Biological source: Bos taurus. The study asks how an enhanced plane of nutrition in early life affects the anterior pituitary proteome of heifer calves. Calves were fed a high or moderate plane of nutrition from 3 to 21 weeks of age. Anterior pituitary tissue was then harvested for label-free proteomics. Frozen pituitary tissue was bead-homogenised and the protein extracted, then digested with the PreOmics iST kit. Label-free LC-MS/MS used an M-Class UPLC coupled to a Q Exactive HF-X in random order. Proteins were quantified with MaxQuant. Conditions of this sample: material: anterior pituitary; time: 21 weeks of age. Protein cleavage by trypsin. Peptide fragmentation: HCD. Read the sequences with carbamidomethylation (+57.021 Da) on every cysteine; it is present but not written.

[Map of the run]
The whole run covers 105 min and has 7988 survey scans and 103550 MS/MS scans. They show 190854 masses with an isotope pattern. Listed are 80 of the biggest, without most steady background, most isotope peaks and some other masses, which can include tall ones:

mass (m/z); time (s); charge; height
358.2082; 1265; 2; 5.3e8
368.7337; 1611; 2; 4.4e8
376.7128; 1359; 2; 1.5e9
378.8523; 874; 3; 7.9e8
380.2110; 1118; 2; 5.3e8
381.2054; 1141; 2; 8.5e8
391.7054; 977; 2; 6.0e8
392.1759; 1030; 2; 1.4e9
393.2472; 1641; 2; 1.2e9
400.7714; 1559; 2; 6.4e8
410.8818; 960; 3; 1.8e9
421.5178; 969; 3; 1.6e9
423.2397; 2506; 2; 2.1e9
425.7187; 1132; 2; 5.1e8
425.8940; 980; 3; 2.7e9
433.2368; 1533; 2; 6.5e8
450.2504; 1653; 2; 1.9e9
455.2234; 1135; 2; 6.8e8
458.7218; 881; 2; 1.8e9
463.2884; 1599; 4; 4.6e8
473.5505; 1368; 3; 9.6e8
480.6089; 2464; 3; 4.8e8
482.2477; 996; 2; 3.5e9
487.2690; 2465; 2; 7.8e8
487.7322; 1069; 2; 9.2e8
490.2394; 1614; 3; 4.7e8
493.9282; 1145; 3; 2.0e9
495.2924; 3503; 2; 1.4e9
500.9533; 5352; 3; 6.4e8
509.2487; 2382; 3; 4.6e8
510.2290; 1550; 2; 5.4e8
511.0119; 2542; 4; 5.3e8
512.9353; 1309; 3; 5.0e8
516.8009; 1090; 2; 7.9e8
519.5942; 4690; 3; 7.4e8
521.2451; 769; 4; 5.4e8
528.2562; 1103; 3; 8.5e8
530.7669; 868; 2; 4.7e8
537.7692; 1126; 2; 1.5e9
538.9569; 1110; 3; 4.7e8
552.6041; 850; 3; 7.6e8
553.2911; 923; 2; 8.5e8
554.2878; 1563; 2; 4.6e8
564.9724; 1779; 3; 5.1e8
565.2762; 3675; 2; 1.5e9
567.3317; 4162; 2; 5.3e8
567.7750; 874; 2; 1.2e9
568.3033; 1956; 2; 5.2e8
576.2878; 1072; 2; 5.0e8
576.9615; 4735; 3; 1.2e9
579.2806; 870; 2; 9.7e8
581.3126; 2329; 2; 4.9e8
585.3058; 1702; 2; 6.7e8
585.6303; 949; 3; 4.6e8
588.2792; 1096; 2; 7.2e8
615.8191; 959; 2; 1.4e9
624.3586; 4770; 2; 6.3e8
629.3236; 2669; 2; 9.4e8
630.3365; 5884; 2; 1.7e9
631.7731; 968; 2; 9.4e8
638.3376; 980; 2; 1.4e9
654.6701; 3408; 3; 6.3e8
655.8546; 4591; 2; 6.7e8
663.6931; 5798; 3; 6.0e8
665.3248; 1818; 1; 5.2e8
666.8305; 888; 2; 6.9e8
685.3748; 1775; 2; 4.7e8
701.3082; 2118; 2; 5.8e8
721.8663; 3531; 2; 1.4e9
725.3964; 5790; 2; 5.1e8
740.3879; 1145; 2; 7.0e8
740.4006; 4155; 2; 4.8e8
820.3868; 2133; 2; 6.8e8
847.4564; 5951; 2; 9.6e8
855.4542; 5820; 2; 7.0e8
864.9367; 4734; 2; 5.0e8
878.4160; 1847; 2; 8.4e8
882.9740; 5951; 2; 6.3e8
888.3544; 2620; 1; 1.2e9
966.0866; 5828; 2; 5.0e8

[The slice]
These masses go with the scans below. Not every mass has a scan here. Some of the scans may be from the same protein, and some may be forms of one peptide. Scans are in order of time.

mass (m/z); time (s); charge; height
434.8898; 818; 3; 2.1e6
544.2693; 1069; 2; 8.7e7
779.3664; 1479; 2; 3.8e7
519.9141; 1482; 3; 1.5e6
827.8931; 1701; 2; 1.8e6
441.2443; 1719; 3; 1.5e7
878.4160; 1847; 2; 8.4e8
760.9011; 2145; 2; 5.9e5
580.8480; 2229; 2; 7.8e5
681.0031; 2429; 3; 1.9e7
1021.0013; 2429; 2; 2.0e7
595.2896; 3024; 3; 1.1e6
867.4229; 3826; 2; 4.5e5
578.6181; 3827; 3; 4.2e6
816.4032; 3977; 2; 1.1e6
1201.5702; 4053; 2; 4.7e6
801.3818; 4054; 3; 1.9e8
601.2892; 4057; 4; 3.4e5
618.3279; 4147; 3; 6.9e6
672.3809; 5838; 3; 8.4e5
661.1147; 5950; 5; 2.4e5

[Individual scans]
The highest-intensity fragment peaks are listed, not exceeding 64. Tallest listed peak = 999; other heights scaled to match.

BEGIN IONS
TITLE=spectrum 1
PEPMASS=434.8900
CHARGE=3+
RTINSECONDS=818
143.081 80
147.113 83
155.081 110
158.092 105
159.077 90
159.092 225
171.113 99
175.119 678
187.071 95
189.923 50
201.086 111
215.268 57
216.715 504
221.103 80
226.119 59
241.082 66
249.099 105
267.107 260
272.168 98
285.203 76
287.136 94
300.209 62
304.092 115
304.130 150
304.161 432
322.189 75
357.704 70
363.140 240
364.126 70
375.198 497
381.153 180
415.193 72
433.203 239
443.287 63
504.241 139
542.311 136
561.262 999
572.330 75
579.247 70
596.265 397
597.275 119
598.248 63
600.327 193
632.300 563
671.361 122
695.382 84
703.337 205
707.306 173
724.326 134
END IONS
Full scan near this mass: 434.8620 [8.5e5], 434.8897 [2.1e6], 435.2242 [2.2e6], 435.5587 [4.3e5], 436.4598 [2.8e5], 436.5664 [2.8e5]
Peak identities: 561.262 y5 | 175.119 y1 | 632.300 y6 | 375.198 y3 | 304.161 y2 | 159.092 imm. W | 703.337 y7 | 600.327 b4 | 504.241 y4 | 671.361 b5 | 201.086 internal EA | 158.092 y1-NH3 | 187.071 internal GE | 287.136 y2-NH3 | 159.077 internal GE-CO | 143.081 internal AA | 285.203 b2 | 572.330 a4 | 443.287 a3
Leading candidate: RKWEAAGEAER
Match confidence: near certain
Probable second peptide in the scan: EHNPTQYEER/3 at m/z 434.86, with 267.107 b2 | 381.153 b3 | 433.203 y3 | 596.265 y4 | 707.306 b6 | 724.326 y5

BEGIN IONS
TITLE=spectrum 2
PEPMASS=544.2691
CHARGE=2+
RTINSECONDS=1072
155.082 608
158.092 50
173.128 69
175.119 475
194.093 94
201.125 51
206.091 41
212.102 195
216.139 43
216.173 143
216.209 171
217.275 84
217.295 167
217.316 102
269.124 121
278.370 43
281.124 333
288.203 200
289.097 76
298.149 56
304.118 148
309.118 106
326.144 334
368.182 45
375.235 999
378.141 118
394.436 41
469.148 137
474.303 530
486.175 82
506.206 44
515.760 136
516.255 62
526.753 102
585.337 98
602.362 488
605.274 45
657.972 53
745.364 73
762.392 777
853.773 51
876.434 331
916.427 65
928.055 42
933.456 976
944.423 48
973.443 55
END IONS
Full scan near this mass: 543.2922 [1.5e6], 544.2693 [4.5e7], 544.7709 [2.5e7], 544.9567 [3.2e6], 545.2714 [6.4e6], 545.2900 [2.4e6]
Peak identities: 375.235 y3 | 933.456 y8 | 762.392 y6 | 155.082 b2 | 474.303 y4 | 602.362 y5 | 175.119 y1 | 326.144 b4 | 876.434 y7 | 288.203 y2 | 212.102 b3 | 469.148 b5-NH3 | 515.760 y9^2 | 269.124 internal PGN | 309.118 b4-NH3 | 585.337 y5-NH3 | 194.093 b3-H2O | 486.175 b5 | 289.097 internal CQ | 745.364 y6-NH3 | 173.128 internal SL-CO | 916.427 y8-NH3 | 298.149 a4 | 201.125 internal SL | 158.092 y1-NH3
Leading candidate: GPGNCQVSLR
Match confidence: near certain

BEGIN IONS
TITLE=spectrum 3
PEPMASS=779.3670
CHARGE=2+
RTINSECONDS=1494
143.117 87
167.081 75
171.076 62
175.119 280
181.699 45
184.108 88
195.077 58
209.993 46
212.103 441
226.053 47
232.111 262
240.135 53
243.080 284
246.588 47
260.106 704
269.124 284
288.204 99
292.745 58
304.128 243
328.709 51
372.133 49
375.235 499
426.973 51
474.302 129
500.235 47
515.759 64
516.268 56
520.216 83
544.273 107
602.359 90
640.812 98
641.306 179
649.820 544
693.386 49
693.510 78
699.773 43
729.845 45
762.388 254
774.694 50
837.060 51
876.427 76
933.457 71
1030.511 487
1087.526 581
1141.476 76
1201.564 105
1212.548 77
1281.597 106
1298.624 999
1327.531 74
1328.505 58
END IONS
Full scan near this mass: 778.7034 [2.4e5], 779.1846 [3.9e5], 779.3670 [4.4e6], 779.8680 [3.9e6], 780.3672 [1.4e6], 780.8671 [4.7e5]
Against scan 2, this peptide measures about 470.20 Da heavier. Recurring here: scan 2's y2, y3, y4, y5, y6, y7, y8 and y9^2.
Peak identities: 1298.624 y12 | 260.106 b2 | 1087.526 y10 | 649.820 y12^2 | 375.235 y3 | 1030.511 y9 | 212.103 internal PN | 269.124 internal PNG | 175.119 y1 | 232.111 a2 | 762.388 y6 | 641.306 y12-NH3^2 | 474.302 y4 | 544.273 y10^2 | 1281.597 y12-NH3 | 1201.564 y11 | 288.204 y2 | 640.812 y12-H2O^2 | 602.359 y5 | 184.108 internal PN-CO | 876.427 y7 | 933.457 y8 | 515.759 y9^2 | 372.133 internal CPN | 729.845 y13^2
Leading candidate: VCPNGPGNCQVSLR
Match confidence: near certain

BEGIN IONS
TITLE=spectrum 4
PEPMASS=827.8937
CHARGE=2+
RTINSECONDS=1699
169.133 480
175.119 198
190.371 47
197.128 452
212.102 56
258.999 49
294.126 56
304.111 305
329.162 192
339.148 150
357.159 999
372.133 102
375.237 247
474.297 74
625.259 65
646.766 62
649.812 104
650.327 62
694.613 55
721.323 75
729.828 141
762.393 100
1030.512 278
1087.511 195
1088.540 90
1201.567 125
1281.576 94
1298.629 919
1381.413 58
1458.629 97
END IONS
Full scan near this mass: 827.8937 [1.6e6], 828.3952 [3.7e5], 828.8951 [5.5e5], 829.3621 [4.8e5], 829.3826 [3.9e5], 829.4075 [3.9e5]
Relative to scan 3, the neutral mass is about 97.05 Da heavier. Shared peaks include that scan's y4, y6, y9, y10, y11, y12, y12^2 and y13^2. Moved by the same mass: that scan's b2 to 357.159 (b3 here).
Peak identities: 357.159 b3 | 1298.629 y12 | 169.133 a2 | 197.128 b2 | 1030.512 y9 | 375.237 y3 | 175.119 y1 | 1087.511 y10 | 329.162 a3 | 339.148 b3-H2O | 729.828 y13^2 | 1201.567 y11 | 649.812 y12^2 | 372.133 internal CPN | 762.393 y6 | 1458.629 y13 | 1281.576 y12-NH3 | 721.323 y13-NH3^2 | 474.297 y4 | 212.102 internal PN
Leading candidate: PVCPNGPGNCQVSLR
Match confidence: near certain

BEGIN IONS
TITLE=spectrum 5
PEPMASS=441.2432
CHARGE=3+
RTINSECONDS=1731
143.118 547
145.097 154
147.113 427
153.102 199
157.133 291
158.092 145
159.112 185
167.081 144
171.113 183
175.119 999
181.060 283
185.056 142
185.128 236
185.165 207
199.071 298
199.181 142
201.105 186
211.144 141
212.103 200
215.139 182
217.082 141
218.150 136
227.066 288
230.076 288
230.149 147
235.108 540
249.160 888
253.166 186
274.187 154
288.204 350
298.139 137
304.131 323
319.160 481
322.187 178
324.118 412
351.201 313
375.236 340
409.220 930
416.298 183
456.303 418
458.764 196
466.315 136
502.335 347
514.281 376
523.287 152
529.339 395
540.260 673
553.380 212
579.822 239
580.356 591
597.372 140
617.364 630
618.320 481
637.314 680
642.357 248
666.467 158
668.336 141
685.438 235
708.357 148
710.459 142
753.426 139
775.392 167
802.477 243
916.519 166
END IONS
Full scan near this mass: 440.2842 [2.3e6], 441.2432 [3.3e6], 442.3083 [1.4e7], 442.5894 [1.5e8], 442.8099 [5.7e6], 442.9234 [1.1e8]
Peak identities: 175.119 y1 | 249.160 a2 | 617.364 y5 | 514.281 y9-H2O^2 | 288.204 y2 | 502.335 y4 | 802.477 y7 | 579.822 y10^2 | 458.764 y8^2 | 916.519 y8 | 523.287 y9^2 | 158.092 y1-NH3
Leading candidate: YLENGKDTLLR
Match confidence: near certain

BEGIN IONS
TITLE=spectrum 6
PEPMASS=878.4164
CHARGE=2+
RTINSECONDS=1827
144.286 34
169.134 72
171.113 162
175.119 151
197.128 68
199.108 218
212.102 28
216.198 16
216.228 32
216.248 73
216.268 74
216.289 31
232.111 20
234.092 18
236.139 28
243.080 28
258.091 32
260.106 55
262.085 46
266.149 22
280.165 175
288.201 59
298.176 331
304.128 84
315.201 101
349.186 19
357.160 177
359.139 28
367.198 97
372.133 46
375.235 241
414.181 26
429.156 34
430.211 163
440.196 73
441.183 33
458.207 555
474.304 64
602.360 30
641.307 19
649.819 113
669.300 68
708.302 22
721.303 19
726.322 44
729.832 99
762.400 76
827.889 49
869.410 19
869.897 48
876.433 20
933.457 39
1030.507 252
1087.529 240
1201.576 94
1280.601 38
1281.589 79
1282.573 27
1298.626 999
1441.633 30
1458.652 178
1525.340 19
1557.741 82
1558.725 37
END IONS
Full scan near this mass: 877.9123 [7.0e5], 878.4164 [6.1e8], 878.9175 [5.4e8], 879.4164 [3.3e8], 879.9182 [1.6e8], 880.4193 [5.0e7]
Relative to scan 4, the neutral mass is about 101.05 Da heavier. Shared peaks include that scan's y6, y9, y10, y11, y12, y12^2, y13 and y13^2. Moved by the same mass: that scan's b2 to 298.176 (b3 here), b3 to 458.207 (b4 here).
Peak identities: 1298.626 y12 | 458.207 b4 | 298.176 b3 | 1030.507 y9 | 375.235 y3 | 1087.529 y10 | 199.108 b2 | 1458.652 y13 | 357.160 internal PVC | 280.165 b3-H2O | 430.211 a4 | 171.113 a2 | 175.119 y1 | 649.819 y12^2 | 729.832 y13^2 | 1201.576 y11 | 1557.741 y14 | 1281.589 y12-NH3 | 762.400 y6 | 440.196 b4-H2O | 169.134 internal PV-CO | 669.300 b6 | 197.128 internal PV | 474.304 y4 | 288.201 y2 | 260.106 internal VC | 827.889 y15^2 | 869.897 parent-NH3^2 | 372.133 internal CPN | 726.322 b7 | 933.457 y8 | 1280.601 y12-H2O | 429.156 internal CPNG | 258.091 internal CP | 1441.633 y13-NH3 | 602.360 y5 | 212.102 internal PN | 232.111 internal VC-CO | 876.433 y7 | 869.410 parent-H2O^2 | 641.307 y12-NH3^2
Leading candidate: TPVCPNGPGNCQVSLR
Match confidence: near certain

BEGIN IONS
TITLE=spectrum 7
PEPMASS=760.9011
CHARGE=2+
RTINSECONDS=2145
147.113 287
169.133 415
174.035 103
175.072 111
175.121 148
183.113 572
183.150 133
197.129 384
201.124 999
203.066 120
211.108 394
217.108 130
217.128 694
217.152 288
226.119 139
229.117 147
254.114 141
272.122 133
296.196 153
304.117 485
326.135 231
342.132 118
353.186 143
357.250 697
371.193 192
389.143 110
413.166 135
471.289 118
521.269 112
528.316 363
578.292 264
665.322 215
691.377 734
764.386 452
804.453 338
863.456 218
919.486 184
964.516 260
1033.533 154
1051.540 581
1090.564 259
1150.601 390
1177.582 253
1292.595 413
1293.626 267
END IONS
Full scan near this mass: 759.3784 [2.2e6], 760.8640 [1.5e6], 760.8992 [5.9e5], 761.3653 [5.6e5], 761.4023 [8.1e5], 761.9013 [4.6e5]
Peak identities: 1051.540 y11 | 764.386 y8 | 1150.601 y12 | 578.292 y6 | 964.516 y10 | 863.456 y9 | 665.322 y7 | 371.193 b4 | 1033.533 y11-H2O | 296.196 internal PVV | 175.121 y1 | 353.186 b4-H2O | 254.114 b3-H2O | 272.122 b3 | 521.269 y5 | 175.072 b2
Leading candidate: SSPVVSTVVSGASSTR
Match confidence: near certain
Probable second peptide in the scan: EVDSGNDIYGNPIK/2 at m/z 760.86, with 147.113 y1 | 229.117 b2 | 357.250 y3 | 528.316 y5 | 691.377 y6 | 919.486 y8 | 1177.582 y11

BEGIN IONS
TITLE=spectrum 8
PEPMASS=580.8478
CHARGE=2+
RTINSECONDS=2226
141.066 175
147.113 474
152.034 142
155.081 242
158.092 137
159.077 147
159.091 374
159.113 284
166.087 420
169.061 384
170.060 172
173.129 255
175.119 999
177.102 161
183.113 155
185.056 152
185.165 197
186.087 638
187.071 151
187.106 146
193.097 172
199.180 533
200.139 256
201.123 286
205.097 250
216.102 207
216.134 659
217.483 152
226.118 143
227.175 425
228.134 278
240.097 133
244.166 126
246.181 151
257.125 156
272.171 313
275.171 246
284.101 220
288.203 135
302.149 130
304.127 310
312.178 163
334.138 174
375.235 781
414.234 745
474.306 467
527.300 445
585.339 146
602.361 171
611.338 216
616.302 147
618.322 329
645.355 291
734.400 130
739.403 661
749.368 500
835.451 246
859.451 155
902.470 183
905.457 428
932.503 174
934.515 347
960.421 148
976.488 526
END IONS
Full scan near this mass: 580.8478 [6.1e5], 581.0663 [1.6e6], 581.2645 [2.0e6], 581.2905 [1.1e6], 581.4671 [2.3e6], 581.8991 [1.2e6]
Peak identities: 199.180 a2 | 147.113 y1 | 227.175 b2 | 934.515 y9 | 645.355 y6-H2O | 835.451 y8 | 275.171 y2 | 734.400 y7
Leading candidate: LLVTASTSLQK
Match confidence: likely
Probable second peptide in the scan: GQAGVM[Oxidation]GFPGPK/2 at m/z 581.29, with 186.087 b2 | 244.166 y2 | 257.125 b3 | 749.368 y7 | 905.457 y9 | 976.488 y10

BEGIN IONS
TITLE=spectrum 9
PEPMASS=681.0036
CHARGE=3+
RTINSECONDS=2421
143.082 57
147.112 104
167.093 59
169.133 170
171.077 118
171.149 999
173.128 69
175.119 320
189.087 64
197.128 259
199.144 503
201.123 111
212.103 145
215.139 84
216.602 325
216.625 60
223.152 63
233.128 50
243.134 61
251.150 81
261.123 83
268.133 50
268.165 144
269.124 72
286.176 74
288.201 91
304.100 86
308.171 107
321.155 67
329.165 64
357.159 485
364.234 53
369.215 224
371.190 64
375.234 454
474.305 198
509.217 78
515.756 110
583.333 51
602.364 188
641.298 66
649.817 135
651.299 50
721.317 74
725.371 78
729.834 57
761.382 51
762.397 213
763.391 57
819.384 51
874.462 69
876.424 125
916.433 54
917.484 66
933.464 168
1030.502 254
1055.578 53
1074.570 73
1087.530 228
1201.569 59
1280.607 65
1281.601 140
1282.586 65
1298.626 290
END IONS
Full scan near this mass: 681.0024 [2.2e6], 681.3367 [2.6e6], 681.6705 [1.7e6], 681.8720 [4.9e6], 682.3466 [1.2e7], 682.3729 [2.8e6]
Compared with scan 6, this peptide measures about 285.17 Da heavier. Recurring here: that scan's y7, y8, y9, y10, y11, y12, y12^2 and y13^2.
Peak identities: 171.149 a2 | 199.144 b2 | 357.159 internal PVC | 375.234 y3 | 175.119 y1 | 1298.626 y12 | 197.128 internal PV | 1030.502 y9 | 1087.530 y10 | 369.215 b4-H2O | 762.397 y6 | 474.305 y4 | 602.364 y5 | 169.133 internal PV-CO | 933.464 y8 | 212.103 internal PN | 268.165 b3-H2O | 1281.601 y12-NH3 | 649.817 y12^2 | 876.424 y7 | 171.077 internal ST-H2O | 201.123 internal SL | 515.756 y9^2 | 288.201 y2 | 725.371 b7-H2O | 721.317 y13-NH3^2 | 286.176 b3 | 269.124 internal PNG | 173.128 internal SL-CO | 641.298 y12-NH3^2 | 1280.607 y12-H2O | 189.087 internal ST | 1201.569 y11 | 729.834 y13^2 | 916.433 y8-NH3 | 819.384 y15-NH3^2
Leading candidate: VVSTPVCPNGPGNCQVSLR
Match confidence: near certain

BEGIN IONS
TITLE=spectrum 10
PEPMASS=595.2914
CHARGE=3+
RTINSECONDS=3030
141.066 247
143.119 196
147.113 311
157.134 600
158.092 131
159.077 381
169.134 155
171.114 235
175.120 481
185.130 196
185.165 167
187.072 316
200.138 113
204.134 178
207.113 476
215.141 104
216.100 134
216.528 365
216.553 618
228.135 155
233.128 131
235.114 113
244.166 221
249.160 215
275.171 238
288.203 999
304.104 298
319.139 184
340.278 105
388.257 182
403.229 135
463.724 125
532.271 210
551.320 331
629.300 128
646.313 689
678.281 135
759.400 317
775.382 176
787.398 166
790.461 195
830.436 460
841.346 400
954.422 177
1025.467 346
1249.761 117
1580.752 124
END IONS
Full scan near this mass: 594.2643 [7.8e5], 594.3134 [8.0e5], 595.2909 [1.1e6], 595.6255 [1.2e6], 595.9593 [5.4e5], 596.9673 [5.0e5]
Peak identities: 288.203 y2 | 646.313 y5 | 157.134 internal IA-CO | 175.120 y1 | 207.113 a2 | 830.436 y7 | 841.346 b7 | 1025.467 b9 | 759.400 y6 | 532.271 y4 | 185.130 internal IA | 954.422 b8 | 775.382 y13^2 | 228.135 internal LN | 403.229 y3 | 678.281 b6 | 158.092 y1-NH3 | 200.138 internal LN-CO
Leading candidate: AYDGRDYIALNEDLR
Match confidence: toss-up
Other candidates: AYDGRDYLALNEDLR (toss-up)
The sequence fits with Ile and with Leu.

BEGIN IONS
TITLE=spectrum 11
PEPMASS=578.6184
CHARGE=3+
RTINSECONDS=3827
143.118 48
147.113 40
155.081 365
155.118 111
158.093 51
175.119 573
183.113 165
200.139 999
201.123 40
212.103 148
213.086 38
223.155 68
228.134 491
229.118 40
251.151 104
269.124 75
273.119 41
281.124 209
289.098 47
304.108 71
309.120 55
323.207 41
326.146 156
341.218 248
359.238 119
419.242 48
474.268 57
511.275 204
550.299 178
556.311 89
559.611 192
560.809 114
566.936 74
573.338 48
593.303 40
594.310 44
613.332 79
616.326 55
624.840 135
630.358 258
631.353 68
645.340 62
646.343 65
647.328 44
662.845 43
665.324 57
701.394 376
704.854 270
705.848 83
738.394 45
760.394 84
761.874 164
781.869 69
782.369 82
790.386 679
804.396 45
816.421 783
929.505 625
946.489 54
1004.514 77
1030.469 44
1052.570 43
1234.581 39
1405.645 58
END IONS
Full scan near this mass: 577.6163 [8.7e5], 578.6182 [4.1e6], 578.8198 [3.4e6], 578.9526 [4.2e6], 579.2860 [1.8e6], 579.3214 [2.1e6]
Relative to scan 2, the neutral mass is about 646.31 Da heavier. The peaks in common include that scan's b2, b3, b4 and y1.
Peak identities: 790.386 y13^2 | 175.119 y1 | 155.081 b2 | 704.854 y11^2 | 511.275 y8^2 | 559.611 y14^3 | 550.299 y4 | 761.874 y12^2 | 326.146 b4 | 212.103 b3 | 624.840 y10^2 | 560.809 y9^2 | 782.369 y13-NH3^2 13C | 1004.514 y8-NH3 | 269.124 internal PGN | 781.869 y13-NH3^2 | 665.324 y5 | 309.120 b4-NH3 | 616.326 y10-NH3^2 | 158.093 y1-NH3 | 804.396 y6-NH3 | 273.119 y2-NH3
Leading candidate: GPGNCQVSLRDLFDR
Match confidence: near certain

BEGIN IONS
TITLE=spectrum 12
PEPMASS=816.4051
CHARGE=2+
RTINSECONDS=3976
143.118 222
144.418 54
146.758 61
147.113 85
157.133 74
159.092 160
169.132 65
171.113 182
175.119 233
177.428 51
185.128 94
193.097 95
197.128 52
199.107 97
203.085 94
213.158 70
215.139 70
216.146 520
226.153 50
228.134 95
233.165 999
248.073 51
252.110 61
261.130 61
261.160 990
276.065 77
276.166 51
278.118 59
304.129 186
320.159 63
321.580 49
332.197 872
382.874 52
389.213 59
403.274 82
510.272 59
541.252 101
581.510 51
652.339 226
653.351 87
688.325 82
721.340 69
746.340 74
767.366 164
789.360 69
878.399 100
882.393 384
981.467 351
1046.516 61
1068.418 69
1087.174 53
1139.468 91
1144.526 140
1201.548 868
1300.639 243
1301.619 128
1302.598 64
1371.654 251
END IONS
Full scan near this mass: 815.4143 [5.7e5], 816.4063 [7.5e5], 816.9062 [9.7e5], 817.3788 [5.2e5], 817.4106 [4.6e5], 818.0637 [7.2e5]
Peak identities: 233.165 a2 | 261.160 b2 | 332.197 b3 | 1201.548 y10 | 882.393 y7 | 981.467 y8 | 1371.654 y12 | 175.119 y1 | 652.339 y5 | 143.118 internal AV-CO | 171.113 internal AV | 767.366 y6 | 1144.526 y9 | 228.134 internal AVG | 185.128 internal IA | 157.133 internal IA-CO | 320.159 internal VGY | 276.166 y2
Leading candidate: FIAVGYVDDTQFTR
Match confidence: near certain

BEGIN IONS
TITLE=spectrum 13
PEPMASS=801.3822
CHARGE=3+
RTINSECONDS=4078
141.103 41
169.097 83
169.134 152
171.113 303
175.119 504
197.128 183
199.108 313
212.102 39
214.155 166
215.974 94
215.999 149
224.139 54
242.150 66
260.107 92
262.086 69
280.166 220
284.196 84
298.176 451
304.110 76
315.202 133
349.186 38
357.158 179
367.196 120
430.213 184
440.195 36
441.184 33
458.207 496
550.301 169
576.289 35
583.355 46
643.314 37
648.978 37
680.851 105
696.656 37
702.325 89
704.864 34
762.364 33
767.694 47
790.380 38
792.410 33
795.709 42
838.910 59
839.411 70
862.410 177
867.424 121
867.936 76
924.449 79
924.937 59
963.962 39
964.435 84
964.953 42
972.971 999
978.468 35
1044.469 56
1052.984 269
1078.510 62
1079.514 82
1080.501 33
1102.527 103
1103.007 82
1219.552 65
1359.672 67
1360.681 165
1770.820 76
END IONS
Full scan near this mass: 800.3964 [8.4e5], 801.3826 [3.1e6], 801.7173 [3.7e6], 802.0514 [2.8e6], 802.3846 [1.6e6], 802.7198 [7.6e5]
Relative to scan 6, the neutral mass is about 646.31 Da heavier. Recurring here: that scan's b2, b3, b4 and y1. Moved by the same mass, divided by the ion's charge: that scan's y12^2 to 972.971 (y17^2 here), y13^2 to 1052.984 (y18^2 here).
Peak identities: 972.971 y17^2 | 175.119 y1 | 458.207 b4 | 298.176 b3 | 199.108 b2 | 171.113 a2 | 1052.984 y18^2 | 280.166 b3-H2O | 430.213 a4 | 197.128 internal PV | 357.158 internal PVC | 550.301 y4 | 169.134 internal PV-CO | 867.424 y15^2 | 1102.527 y19^2 | 260.107 internal VC | 702.325 y18^3 | 924.449 y16^2 | 839.411 y14^2 13C | 838.910 y14^2 | 1044.469 y18-NH3^2 | 795.709 parent-NH3^3 | 963.962 y17-H2O^2 | 212.102 internal PN | 790.380 y13^2 | 440.195 b4-H2O | 704.864 y11^2
Leading candidate: TPVCPNGPGNCQVSLRDLFDR
Match confidence: near certain

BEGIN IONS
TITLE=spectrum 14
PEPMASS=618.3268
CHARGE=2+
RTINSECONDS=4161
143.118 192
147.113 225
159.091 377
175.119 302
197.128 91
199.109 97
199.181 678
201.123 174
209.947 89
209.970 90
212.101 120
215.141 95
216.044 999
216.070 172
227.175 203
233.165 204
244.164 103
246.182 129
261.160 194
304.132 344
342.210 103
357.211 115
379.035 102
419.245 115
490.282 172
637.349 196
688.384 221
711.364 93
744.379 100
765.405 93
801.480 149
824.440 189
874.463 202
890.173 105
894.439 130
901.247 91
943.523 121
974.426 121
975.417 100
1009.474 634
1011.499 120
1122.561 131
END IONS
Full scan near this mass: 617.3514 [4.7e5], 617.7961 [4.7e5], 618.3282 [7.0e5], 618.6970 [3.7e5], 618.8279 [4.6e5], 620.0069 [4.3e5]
Peak identities: 199.181 a2 | 1009.474 y8 | 175.119 y1 | 227.175 b2 | 637.349 y5 | 490.282 y4 | 1122.561 y9 | 894.439 y7 | 419.245 y3 | 765.405 y6
Leading candidate: LLDEQFAMLR
Match confidence: near certain

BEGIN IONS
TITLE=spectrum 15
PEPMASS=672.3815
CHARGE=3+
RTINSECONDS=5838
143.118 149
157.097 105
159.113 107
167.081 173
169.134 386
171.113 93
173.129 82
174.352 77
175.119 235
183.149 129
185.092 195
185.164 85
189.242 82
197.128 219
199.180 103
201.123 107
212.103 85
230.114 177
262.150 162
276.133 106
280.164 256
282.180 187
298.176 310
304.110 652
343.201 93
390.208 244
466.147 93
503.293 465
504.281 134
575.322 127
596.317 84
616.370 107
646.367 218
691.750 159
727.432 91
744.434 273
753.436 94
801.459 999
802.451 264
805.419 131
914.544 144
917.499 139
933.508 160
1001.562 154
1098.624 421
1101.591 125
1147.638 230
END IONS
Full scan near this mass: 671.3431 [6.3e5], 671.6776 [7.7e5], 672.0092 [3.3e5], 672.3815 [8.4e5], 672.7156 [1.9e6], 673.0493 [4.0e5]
Peak identities: 801.459 y8 | 503.293 y4 | 1098.624 y11 | 298.176 internal LPS | 744.434 y7 | 280.164 internal LPS-H2O | 390.208 y3 | 175.119 y1 | 185.092 internal PS | 282.180 b3-H2O | 230.114 internal QT | 167.081 internal PS-H2O | 262.150 y2 | 1001.562 y10 | 143.118 internal LG-CO | 914.544 y9 | 917.499 b8 | 575.322 b5 | 1101.591 b10 | 159.113 a2 | 616.370 y5 | 201.123 internal SL | 276.133 internal FQ | 157.097 internal PS-CO | 171.113 internal LG | 212.103 internal QT-H2O | 173.129 internal SL-CO
Leading candidate: VSLFQTQLPSLGAGLLQSR
Match confidence: near certain

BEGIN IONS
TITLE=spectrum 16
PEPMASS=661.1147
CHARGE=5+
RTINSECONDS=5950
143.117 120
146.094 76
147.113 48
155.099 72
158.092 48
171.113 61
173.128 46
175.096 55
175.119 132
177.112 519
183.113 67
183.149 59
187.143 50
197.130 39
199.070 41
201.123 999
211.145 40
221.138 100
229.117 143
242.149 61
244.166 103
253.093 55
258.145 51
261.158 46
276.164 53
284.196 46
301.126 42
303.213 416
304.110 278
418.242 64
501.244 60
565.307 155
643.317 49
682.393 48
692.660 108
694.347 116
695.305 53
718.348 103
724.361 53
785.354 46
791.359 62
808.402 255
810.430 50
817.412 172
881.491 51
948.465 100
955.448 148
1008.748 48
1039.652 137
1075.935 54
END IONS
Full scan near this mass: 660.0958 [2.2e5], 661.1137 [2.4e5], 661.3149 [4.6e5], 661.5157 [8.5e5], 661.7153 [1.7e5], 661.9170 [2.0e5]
Peak identities: 201.123 a2 | 303.213 y2 | 304.110 internal SSE | 808.402 y6 | 817.412 b7 | 565.307 y4 | 955.448 y7 | 229.117 b2 | 175.119 y1 | 143.117 internal AV-CO | 694.347 y5 | 718.348 b6 | 948.465 b8 | 418.242 y3 | 791.359 y6-NH3 | 171.113 internal AV | 501.244 internal SHYI | 253.093 internal HD | 695.305 y11^2 | 158.092 y1-NH3 | 261.158 internal LF | 785.354 y19^3 | 301.126 internal HY
Leading candidate: DLFDRAVMVSHYIHDLSSEMFNEFDKR
Match confidence: very likely

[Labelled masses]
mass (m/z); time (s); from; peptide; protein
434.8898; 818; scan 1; RKWEAAGEAER; D18.3
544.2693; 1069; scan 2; GPGNCQVSLR; PRL
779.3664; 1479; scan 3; VCPNGPGNCQVSLR; PRL
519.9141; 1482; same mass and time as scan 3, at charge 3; VCPNGPGNCQVSLR; PRL
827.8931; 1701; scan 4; PVCPNGPGNCQVSLR; PRL
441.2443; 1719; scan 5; YLENGKDTLLR; D18.3
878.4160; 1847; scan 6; TPVCPNGPGNCQVSLR; PRL
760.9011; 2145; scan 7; SSPVVSTVVSGASSTR; SEC24B
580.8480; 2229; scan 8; LLVTASTSLQK (uncertain); HIP1R, if the peptide is right
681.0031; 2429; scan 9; VVSTPVCPNGPGNCQVSLR; PRL
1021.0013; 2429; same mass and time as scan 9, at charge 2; VVSTPVCPNGPGNCQVSLR; PRL
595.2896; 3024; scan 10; AYDGRDYIALNEDLR (I or L uncertain); D18.3
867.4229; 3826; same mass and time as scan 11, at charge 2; GPGNCQVSLRDLFDR; PRL
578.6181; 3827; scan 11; GPGNCQVSLRDLFDR; PRL
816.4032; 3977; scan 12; FIAVGYVDDTQFTR; D18.3
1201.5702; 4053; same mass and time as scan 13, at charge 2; TPVCPNGPGNCQVSLRDLFDR; PRL
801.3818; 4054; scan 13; TPVCPNGPGNCQVSLRDLFDR; PRL
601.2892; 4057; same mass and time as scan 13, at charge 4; TPVCPNGPGNCQVSLRDLFDR; PRL
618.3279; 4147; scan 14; LLDEQFAMLR; HIP1R
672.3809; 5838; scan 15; VSLFQTQLPSLGAGLLQSR; SEC24B
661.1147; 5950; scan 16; DLFDRAVMVSHYIHDLSSEMFNEFDKR; PRL

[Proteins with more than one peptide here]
- Scans 1, 5, 10 and 12: 4 peptides of MHC class I molecule (D18.3, Q95395). These scans cover residues 46-59, 141-155, 169-179 and 195-205 of its 361 residues.
- Scans 2, 3, 4, 6, 9, 11, 13 and 16: 8 peptides of Prolactin (PRL, P01239). These scans cover residues 28-73 of its 229 residues.
- Scans 7 and 15: 2 peptides of SEC24 homolog B, COPII coat complex component (SEC24B, E1BPR4). These scans cover residues 513-528 and 1000-1018 of its 1460 residues.